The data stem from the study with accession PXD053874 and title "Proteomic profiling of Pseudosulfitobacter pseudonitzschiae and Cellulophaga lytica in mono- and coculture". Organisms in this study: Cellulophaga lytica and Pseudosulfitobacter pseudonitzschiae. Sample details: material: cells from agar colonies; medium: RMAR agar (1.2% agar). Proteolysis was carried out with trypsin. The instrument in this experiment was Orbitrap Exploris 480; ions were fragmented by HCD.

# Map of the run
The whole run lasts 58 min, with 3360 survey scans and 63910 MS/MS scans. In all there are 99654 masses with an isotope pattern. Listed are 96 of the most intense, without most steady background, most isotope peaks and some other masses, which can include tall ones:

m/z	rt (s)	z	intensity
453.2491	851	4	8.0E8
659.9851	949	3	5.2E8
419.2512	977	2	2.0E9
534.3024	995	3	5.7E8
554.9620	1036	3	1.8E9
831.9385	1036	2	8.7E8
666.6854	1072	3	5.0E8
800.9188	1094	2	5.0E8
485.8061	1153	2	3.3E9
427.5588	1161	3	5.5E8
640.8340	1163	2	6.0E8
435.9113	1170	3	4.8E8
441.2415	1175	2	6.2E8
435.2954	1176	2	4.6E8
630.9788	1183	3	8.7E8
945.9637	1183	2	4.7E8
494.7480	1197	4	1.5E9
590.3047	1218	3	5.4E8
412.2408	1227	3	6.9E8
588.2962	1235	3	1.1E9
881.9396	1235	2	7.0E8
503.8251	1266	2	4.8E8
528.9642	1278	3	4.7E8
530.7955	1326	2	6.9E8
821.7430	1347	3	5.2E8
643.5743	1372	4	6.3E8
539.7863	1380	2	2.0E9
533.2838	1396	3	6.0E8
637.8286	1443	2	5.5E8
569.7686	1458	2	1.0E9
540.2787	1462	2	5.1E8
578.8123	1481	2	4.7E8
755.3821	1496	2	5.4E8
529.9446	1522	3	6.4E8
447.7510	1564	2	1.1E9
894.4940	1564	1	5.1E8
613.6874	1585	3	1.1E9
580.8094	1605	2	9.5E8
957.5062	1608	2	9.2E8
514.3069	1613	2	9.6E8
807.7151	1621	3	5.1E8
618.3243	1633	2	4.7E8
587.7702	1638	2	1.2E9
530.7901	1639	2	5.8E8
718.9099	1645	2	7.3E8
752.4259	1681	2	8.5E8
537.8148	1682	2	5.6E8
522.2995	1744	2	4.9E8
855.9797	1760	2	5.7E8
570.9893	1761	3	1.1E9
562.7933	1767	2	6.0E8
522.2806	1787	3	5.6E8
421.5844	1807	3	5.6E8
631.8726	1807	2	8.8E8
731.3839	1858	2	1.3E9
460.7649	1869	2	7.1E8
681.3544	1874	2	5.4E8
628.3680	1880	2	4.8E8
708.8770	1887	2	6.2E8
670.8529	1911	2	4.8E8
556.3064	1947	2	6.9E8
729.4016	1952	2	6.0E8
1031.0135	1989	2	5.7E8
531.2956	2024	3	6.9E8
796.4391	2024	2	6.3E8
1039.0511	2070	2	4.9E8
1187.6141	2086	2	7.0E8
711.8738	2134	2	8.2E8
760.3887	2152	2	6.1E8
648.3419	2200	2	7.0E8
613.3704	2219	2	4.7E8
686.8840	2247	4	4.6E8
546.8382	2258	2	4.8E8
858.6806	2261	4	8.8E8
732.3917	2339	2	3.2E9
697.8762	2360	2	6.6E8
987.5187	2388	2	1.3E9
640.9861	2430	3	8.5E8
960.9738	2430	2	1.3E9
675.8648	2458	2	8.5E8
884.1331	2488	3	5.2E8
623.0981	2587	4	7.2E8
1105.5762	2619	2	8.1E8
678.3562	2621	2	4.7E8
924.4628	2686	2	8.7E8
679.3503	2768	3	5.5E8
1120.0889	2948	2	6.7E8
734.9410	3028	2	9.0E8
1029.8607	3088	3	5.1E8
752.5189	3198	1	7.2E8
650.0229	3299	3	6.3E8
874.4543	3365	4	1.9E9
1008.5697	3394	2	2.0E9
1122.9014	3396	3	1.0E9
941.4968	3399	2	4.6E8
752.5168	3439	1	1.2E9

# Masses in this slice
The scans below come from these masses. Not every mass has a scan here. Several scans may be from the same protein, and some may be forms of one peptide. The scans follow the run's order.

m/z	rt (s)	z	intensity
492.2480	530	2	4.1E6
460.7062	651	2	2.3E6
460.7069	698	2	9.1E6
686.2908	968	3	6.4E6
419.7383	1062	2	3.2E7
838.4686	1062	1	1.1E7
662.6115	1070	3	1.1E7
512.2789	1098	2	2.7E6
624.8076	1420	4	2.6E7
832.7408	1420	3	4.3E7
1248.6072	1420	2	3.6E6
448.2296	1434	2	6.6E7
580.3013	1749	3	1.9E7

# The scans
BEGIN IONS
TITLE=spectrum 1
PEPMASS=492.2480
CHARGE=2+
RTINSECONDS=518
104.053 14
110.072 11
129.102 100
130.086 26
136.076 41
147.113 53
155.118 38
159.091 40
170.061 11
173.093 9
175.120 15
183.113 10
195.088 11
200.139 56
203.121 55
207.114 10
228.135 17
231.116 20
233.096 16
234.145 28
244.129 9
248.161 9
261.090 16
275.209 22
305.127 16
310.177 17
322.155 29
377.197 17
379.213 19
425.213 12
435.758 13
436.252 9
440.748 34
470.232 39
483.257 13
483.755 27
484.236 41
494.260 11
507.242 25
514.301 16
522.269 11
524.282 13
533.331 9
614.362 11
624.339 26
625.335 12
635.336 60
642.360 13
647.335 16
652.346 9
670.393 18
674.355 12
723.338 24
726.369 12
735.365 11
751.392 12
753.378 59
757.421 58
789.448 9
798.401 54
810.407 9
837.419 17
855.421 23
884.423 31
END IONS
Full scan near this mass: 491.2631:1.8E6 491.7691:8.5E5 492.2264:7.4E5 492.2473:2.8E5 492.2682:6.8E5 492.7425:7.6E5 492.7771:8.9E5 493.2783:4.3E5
Shortlist:
1) VMEYADKK | 0.99
From: Carbohydrate binding family 6 (Celly_3114, F0RDX6)
What each peak is:
y1	147.113
y2	275.209
y5	624.339
y6	753.378
y6++	377.197
y7	884.423
b2	231.116
y1-H2O	129.102
y1-NH3	130.086
y6-H2O	735.365
a2	203.121
immonium M	104.053
immonium Y	136.076
Further peaks fit a co-eluting peptide: NLSHTVVSK/2 at m/z 492.78, with b2 228.135, y2 234.145, y5 533.331, b6 652.346, y6 670.393, y7 757.421

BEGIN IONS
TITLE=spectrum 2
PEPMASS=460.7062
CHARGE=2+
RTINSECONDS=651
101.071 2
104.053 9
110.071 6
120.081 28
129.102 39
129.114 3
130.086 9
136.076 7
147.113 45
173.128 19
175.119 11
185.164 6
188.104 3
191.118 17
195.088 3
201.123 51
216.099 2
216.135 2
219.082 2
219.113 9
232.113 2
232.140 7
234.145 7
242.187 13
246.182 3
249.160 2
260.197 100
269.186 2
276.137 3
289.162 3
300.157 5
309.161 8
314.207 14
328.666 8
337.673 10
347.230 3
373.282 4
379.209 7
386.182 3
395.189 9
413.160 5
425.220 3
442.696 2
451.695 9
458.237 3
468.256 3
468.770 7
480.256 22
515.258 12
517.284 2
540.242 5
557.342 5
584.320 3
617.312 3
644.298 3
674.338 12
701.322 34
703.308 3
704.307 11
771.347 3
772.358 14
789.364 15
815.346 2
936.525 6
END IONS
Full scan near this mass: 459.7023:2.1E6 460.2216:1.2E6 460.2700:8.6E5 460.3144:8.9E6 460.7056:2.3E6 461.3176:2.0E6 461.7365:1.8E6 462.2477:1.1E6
Shortlist:
1) MDGHTFGR | 0.99
From: Carbohydrate binding family 6 (Celly_3114, F0RDX6)
What each peak is:
y1	175.119
y2	232.140
y3	379.209
y4	480.256
y5	617.312
y5++	309.161
y6	674.338
y6++	337.673
y7	789.364
y7++	395.189
y5-H2O++	300.157
y6-H2O++	328.666
y7-H2O	771.347
y7-H2O++	386.182
a2	219.082
precursor-H2O++	451.695
immonium M	104.053
immonium H	110.071
immonium F	120.081
immonium R	129.114

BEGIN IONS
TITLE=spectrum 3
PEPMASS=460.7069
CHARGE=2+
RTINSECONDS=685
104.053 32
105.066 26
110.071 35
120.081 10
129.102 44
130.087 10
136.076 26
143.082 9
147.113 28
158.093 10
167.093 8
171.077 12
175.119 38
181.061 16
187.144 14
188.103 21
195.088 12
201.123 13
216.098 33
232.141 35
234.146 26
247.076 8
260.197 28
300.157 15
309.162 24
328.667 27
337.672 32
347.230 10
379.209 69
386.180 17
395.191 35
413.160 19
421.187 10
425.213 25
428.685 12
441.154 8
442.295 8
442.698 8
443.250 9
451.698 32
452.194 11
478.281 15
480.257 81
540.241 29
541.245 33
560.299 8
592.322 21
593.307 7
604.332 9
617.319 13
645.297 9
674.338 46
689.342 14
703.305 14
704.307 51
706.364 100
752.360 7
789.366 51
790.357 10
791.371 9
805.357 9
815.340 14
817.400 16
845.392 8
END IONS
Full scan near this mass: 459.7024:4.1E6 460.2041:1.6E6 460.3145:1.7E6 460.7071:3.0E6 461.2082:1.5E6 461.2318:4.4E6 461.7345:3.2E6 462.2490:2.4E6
The same precursor as scan 2. Recurring here: scan 2's y3, y4, y5, y5++, y6, y6++, y7 and y7++.
Shortlist:
1) MDGHTFGR | 0.99
From: Carbohydrate binding family 6 (Celly_3114, F0RDX6)
What each peak is:
y1	175.119
y2	232.141
y3	379.209
y4	480.257
y5	617.319
y5++	309.162
y6	674.338
y6++	337.672
y7	789.366
y7++	395.191
b2	247.076
b4	441.154
y1-NH3	158.093
y5-H2O++	300.157
y6-H2O++	328.667
y7-H2O++	386.180
a4	413.160
precursor-H2O++	451.698
precursor-NH3++	452.194
int GH-CO	167.093
int GH	195.088
immonium M	104.053
immonium H	110.071
immonium F	120.081

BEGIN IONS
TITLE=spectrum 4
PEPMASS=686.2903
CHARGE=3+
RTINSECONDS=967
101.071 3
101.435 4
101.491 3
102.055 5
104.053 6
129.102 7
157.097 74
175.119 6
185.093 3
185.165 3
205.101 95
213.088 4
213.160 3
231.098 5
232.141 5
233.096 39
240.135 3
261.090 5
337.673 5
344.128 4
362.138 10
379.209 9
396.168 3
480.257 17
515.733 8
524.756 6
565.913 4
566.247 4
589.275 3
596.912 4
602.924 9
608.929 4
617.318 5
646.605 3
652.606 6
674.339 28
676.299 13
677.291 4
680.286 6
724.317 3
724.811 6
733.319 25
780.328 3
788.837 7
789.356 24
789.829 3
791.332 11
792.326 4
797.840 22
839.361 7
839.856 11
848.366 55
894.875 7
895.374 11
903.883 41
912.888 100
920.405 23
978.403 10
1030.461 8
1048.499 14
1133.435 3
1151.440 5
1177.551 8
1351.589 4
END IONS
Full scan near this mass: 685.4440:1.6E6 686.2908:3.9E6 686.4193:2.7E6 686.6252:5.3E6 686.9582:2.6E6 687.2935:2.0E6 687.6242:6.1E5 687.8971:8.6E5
Compared with scan 3, this peptide measures about 1136.45 Da heavier. The peaks in common include that scan's y1, y2, y3, y4, y5, y6 and y6++.
Shortlist:
1) TMETENC[+71.0371]EKMDGHTFGR | 0.90
From: Carbohydrate binding family 6 (Celly_3114, F0RDX6)
What each peak is:
y1	175.119
y2	232.141
y3	379.209
y4	480.257
y5	617.318
y6	674.339
y6++	337.673
y8	920.405
y9	1048.499
y9++	524.756
y10	1177.551
y10++	589.275
y11	1351.589
y11++	676.299
y12++	733.319
y13++	797.840
y14++	848.366
y14+++	565.913
y15++	912.888
y15+++	608.929
y16++	978.403
y16+++	652.606
b2	233.096
b3	362.138
y12-H2O++	724.317
y12-NH3++	724.811
y13-H2O++	788.837
y14-H2O++	839.361
y14-NH3++	839.856
y15-H2O++	903.883
b3-H2O	344.128
a2	205.101
precursor-H2O+++	680.286
int ET-H2O	213.088
int ET	231.098
int ME	261.090
immonium E	102.055
immonium M	104.053
y14+++ 13C	566.247

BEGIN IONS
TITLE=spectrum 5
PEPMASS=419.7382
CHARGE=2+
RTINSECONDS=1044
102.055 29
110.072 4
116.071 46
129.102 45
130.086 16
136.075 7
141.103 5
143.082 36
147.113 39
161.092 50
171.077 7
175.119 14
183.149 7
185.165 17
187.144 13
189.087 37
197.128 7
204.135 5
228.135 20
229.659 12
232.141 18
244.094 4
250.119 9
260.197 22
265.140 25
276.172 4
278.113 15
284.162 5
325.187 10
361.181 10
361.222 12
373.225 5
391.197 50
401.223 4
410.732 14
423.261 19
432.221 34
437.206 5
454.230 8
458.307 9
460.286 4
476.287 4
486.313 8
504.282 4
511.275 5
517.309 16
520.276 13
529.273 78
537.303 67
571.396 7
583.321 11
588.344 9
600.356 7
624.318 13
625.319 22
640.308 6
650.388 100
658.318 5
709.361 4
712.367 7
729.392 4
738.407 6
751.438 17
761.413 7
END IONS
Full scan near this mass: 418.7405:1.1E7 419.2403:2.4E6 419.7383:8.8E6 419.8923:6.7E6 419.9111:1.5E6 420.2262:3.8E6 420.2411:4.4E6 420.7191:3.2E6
Shortlist:
1) STINYIK | 0.99
From: Carbohydrate binding family 6 (Celly_3114, F0RDX6)
What each peak is:
y1	147.113
y2	260.197
y3	423.261
y4	537.303
y5	650.388
y6	751.438
b2	189.087
y1-H2O	129.102
y1-NH3	130.086
y4-NH3	520.276
b2-H2O	171.077
b3-H2O	284.162
a2	161.092
precursor-H2O++	410.732
int INY	391.197
int INYI	504.282
immonium Y	136.075
Further peaks fit a co-eluting peptide: LKEGLEAGVSVR/3 at m/z 419.91, with y1 175.119, y3 361.222, y4 460.286, y5 517.309, y6 588.344

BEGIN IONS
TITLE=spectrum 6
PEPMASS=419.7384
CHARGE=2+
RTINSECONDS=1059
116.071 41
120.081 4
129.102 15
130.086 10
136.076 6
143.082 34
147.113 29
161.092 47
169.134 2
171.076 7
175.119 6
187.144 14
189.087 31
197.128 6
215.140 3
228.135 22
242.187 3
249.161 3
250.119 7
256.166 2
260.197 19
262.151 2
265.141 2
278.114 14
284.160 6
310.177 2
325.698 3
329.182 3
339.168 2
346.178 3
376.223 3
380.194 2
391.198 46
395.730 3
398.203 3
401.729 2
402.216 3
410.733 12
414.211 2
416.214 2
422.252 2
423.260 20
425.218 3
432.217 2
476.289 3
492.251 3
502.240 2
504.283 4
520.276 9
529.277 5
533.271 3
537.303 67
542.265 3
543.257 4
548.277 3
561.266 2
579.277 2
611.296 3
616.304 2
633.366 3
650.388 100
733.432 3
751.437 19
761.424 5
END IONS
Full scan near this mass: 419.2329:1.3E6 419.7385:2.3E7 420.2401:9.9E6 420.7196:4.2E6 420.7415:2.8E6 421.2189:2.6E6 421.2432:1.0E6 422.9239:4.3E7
Same precursor as scan 5 and at about the same time. Recurring here: that scan's b2, y1, y2, y3, y4, y5 and y6.
Shortlist:
1) STINYIK | 0.99
From: Carbohydrate binding family 6 (Celly_3114, F0RDX6)
What each peak is:
y1	147.113
y2	260.197
y3	423.260
y4	537.303
y5	650.388
y5++	325.698
y6	751.437
y6++	376.223
b2	189.087
b4	416.214
b5	579.277
y1-H2O	129.102
y1-NH3	130.086
y2-H2O	242.187
y4-NH3	520.276
y5-NH3	633.366
b2-H2O	171.076
b3-H2O	284.160
b4-H2O	398.203
b5-H2O	561.266
a2	161.092
precursor-H2O++	410.733
int TI-CO	187.144
int TI-H2O	197.128
int TI	215.140
int IN	228.135
int NY-CO	250.119
int NY	278.114
int TIN	329.182
int INY	391.198
int INYI	504.283
immonium Y	136.076

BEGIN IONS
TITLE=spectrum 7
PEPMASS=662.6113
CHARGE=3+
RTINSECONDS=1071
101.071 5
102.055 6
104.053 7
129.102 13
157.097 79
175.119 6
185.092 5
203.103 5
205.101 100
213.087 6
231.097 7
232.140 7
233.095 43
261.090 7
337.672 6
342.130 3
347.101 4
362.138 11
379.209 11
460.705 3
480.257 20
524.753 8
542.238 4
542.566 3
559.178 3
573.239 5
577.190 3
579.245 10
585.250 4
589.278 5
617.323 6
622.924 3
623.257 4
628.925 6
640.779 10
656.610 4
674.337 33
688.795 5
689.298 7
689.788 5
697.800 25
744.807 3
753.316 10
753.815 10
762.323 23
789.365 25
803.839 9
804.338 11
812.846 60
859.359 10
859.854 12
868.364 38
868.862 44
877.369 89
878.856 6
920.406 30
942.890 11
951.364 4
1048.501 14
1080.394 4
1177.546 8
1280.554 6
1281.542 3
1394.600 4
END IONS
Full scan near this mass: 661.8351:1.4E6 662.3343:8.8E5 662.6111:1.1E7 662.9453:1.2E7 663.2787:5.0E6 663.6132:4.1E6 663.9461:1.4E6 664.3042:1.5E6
Compared with scan 4, the neutral mass is about 71.04 Da lighter. Recurring here: that scan's y4, y6, y6++, y8, y9, y9++, y10 and y10++. Moved by the same mass, divided by the ion's charge: scan 4's y11 to 1280.554, y11++ to 640.779, y12++ to 697.800, y13++ to 762.323, y14++ to 812.846.
Shortlist:
1) TMETENCEKMDGHTFGR | 0.90
From: Carbohydrate binding family 6 (Celly_3114, F0RDX6)
What each peak is:
y1	175.119
y2	232.140
y3	379.209
y4	480.257
y6	674.337
y6++	337.672
y7	789.365
y8	920.406
y8++	460.705
y9	1048.501
y9++	524.753
y10	1177.546
y10++	589.278
y11	1280.554
y11++	640.779
y12	1394.600
y12++	697.800
y13++	762.323
y14++	812.846
y15++	877.369
y15+++	585.250
y16++	942.890
y16+++	628.925
b2	233.095
b3	362.138
y12-H2O++	688.795
y13-H2O++	753.316
y13-NH3++	753.815
y14-H2O++	803.839
y14-NH3++	804.338
y15-H2O++	868.364
y15-NH3++	868.862
a2	205.101
precursor-H2O+++	656.610
int ET-CO	203.103
int ET-H2O	213.087
int ET	231.097
int ME	261.090
int ENC	347.101
immonium E	102.055
immonium M	104.053
y12-H2O++ 13C	689.298

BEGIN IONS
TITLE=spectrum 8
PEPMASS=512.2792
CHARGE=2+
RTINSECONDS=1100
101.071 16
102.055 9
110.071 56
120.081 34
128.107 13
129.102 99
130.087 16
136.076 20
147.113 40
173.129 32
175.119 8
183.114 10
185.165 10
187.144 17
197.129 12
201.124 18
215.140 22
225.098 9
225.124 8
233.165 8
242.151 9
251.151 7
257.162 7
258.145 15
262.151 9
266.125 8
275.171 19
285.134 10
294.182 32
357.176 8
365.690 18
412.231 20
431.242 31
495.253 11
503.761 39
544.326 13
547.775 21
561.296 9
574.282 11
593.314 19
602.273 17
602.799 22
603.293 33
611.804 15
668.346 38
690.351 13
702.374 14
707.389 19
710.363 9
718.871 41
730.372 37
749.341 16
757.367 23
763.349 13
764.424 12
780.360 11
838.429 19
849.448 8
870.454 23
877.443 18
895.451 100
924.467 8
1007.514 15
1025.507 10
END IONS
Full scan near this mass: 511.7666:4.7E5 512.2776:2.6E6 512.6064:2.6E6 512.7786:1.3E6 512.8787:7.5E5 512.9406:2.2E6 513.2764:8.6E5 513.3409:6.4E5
Shortlist:
1) KGMYLHFK | 0.99
From: Carbohydrate binding family 6 (Celly_3114, F0RDX6)
What each peak is:
y1	147.113
y2	294.182
y3	431.242
y4	544.326
y5	707.389
y6	838.429
y7	895.451
b5	593.314
b6	730.372
b6++	365.690
b7	877.443
y1-H2O	129.102
y1-NH3	130.087
b6-NH3++	357.176
a6	702.374
a7	849.448
precursor-NH3++	503.761
int LH	251.151
int HF	285.134
immonium H	110.071
immonium F	120.081
immonium Y	136.076

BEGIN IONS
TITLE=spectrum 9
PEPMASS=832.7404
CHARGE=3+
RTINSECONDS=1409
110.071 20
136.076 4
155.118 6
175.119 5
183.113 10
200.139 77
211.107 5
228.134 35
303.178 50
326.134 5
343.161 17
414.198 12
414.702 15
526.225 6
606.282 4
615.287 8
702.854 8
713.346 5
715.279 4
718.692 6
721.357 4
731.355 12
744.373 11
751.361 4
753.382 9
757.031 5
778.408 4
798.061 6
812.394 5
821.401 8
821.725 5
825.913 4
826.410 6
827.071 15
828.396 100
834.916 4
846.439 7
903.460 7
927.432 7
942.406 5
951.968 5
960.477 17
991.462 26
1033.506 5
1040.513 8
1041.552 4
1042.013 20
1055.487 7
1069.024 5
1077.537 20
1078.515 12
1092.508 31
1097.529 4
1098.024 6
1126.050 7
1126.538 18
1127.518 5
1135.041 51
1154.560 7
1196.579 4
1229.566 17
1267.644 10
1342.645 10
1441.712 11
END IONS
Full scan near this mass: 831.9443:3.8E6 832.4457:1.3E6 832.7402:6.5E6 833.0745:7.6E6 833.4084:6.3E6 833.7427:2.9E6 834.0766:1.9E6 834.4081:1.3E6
Shortlist:
1) NLDAYNNHIVLHTYPGQQDQR | 0.99
From: Carbohydrate binding family 6 (Celly_3114, F0RDX6)
What each peak is:
y1	175.119
y2	303.178
y7	828.396
y7++	414.702
y8	991.462
y9	1092.508
y10	1229.566
y10++	615.287
y11	1342.645
y12	1441.712
y12++	721.357
y14++	846.439
y15++	903.460
y16++	960.477
y17++	1042.013
y18++	1077.537
y18+++	718.692
y19++	1135.041
y19+++	757.031
b2	228.134
b3	343.161
b4	414.198
b8	942.406
b9	1055.487
b10	1154.560
b11	1267.644
b12++	702.854
b13++	753.382
b14++	834.916
b19++	1097.529
y10-H2O++	606.282
y16-NH3++	951.968
y18-NH3++	1069.024
y19-NH3++	1126.538
b2-NH3	211.107
b3-NH3	326.134
b13-H2O++	744.373
b14-H2O++	825.913
a2	200.139
precursor-NH3+++	827.071
int PGQQD	526.225
immonium H	110.071
immonium Y	136.076
b14-H2O++ 13C	826.410
b19++ 13C	1098.024

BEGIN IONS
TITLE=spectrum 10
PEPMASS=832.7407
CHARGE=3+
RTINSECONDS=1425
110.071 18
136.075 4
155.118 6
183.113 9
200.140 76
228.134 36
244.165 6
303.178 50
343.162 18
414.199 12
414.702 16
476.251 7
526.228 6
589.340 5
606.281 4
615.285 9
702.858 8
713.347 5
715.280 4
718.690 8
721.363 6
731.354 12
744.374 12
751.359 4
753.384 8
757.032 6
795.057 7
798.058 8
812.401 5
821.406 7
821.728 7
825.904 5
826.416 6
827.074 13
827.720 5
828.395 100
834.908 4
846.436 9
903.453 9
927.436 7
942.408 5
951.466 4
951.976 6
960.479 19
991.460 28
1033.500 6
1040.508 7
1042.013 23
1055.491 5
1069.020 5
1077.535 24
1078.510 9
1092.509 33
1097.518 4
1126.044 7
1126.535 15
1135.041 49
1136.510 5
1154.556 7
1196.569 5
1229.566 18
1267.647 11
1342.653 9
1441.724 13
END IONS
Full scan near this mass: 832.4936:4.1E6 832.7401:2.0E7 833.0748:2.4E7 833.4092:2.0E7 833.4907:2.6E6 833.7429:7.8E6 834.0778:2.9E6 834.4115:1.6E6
Same precursor as scan 9 and at about the same time. Shared peaks include that scan's y14++, y15++, y16++, y17++, y18++, y18+++, y19++ and y19+++.
Shortlist:
1) NLDAYNNHIVLHTYPGQQDQR | 0.99
From: Carbohydrate binding family 6 (Celly_3114, F0RDX6)
What each peak is:
y2	303.178
y7	828.395
y7++	414.702
y8	991.460
y9	1092.509
y10	1229.566
y10++	615.285
y11	1342.653
y12	1441.724
y12++	721.363
y14++	846.436
y15++	903.453
y16++	960.479
y17++	1042.013
y18++	1077.535
y18+++	718.690
y19++	1135.041
y19+++	757.032
b2	228.134
b3	343.162
b4	414.199
b8	942.408
b9	1055.491
b10	1154.556
b11	1267.647
b12++	702.858
b13++	753.384
b14++	834.908
b19++	1097.518
y10-H2O++	606.281
y16-H2O++	951.466
y17-NH3++	1033.500
y18-NH3++	1069.020
y19-H2O++	1126.044
y19-NH3++	1126.535
b13-H2O++	744.374
b14-H2O++	825.904
a2	200.140
int PGQQD	526.228
immonium H	110.071
immonium Y	136.075
y16-H2O++ 13C	951.976

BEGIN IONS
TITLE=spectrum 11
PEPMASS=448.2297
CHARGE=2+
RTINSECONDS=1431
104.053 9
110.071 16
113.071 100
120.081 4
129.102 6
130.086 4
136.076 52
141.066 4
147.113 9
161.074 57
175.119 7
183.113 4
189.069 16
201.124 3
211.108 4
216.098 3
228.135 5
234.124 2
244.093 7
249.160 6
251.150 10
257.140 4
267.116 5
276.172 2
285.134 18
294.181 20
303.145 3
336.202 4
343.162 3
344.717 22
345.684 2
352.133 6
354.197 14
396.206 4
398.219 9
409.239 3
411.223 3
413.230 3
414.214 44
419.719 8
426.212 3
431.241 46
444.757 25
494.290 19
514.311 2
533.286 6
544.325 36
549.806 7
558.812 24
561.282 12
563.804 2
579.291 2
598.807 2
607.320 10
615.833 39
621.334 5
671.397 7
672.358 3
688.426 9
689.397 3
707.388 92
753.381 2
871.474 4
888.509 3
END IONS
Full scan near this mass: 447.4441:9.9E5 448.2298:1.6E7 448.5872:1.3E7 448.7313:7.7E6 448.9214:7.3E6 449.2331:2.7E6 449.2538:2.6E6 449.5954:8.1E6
Compared with scan 8, this peptide measures about 128.10 Da lighter. Shared peaks include scan 8's y1, y2, y3, y4 and y5.
Shortlist:
1) GMYLHFK | 0.99
From: Carbohydrate binding family 6 (Celly_3114, F0RDX6)
What each peak is:
y1	147.113
y2	294.181
y3	431.241
y4	544.325
y5	707.388
y5++	354.197
y6++	419.719
b2	189.069
b3	352.133
y1-H2O	129.102
y1-NH3	130.086
y2-H2O	276.172
y3-H2O	413.230
y3-NH3	414.214
y5-NH3++	345.684
a2	161.074
int LH	251.150
int HF-CO	257.140
int HF	285.134
int LHF	398.219
int YLHF	561.282
immonium M	104.053
immonium H	110.071
immonium F	120.081
immonium Y	136.076

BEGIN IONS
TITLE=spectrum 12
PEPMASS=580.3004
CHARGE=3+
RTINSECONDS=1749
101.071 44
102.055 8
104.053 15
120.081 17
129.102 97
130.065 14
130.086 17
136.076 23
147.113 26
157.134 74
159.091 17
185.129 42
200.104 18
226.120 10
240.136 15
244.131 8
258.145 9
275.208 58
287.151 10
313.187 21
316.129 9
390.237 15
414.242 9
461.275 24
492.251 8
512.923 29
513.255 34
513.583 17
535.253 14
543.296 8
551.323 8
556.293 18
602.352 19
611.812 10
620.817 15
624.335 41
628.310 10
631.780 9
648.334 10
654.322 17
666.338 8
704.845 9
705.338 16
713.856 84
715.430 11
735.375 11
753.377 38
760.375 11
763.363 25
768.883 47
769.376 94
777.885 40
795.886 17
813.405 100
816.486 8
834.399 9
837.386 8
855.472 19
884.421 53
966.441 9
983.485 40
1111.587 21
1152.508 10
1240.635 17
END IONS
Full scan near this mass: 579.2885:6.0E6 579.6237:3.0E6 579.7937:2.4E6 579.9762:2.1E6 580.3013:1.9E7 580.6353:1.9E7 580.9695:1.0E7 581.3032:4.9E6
Compared with scan 1, the neutral mass is about 755.40 Da heavier. The peaks in common include that scan's y1, y2, y5, y6 and y7.
Shortlist:
1) LAQWEKVMEYADKK | 0.99
From: Carbohydrate binding family 6 (Celly_3114, F0RDX6)
What each peak is:
y1	147.113
y2	275.208
y3	390.237
y4	461.275
y5	624.335
y6	753.377
y7	884.421
y8	983.485
y8++	492.251
y9	1111.587
y9++	556.293
y10	1240.635
y10++	620.817
y11++	713.856
y12++	777.885
y13++	813.405
b2	185.129
b3	313.187
b5	628.310
b7	855.472
y1-H2O	129.102
y1-NH3	130.086
y6-H2O	735.375
y10-H2O++	611.812
y11-H2O++	704.845
y11-NH3++	705.338
y12-H2O++	768.883
y12-NH3++	769.376
a2	157.134
int AQ	200.104
int EK-H2O	240.136
int DK	244.131
int EK	258.145
int WE	316.129
int WEKV	543.296
immonium Q	101.071
immonium E	102.055
immonium M	104.053
immonium Y	136.076
immonium W	159.091

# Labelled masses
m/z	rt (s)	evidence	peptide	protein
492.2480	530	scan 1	VMEYADKK	Carbohydrate binding family 6 (F0RDX6)
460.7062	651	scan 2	MDGHTFGR	Carbohydrate binding family 6 (F0RDX6)
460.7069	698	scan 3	MDGHTFGR	Carbohydrate binding family 6 (F0RDX6)
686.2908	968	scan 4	TMETENC[+71.0371]EKMDGHTFGR	Carbohydrate binding family 6 (F0RDX6)
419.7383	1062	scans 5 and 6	STINYIK	Carbohydrate binding family 6 (F0RDX6)
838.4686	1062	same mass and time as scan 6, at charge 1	STINYIK	Carbohydrate binding family 6 (F0RDX6)
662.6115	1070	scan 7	TMETENCEKMDGHTFGR	Carbohydrate binding family 6 (F0RDX6)
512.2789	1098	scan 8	KGMYLHFK	Carbohydrate binding family 6 (F0RDX6)
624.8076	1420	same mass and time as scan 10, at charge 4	NLDAYNNHIVLHTYPGQQDQR	Carbohydrate binding family 6 (F0RDX6)
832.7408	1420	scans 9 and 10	NLDAYNNHIVLHTYPGQQDQR	Carbohydrate binding family 6 (F0RDX6)
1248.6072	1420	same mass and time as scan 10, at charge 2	NLDAYNNHIVLHTYPGQQDQR	Carbohydrate binding family 6 (F0RDX6)
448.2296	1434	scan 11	GMYLHFK	Carbohydrate binding family 6 (F0RDX6)
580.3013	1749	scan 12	LAQWEKVMEYADKK	Carbohydrate binding family 6 (F0RDX6)

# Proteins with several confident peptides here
- Scans 1, 2, 3, 4, 5, 6, 7, 8, 9, 10, 11 and 12: 8 peptides of Carbohydrate binding family 6 (Celly_3114, F0RDX6). These scans cover residues 333-370 and 406-433 of its 1233 residues.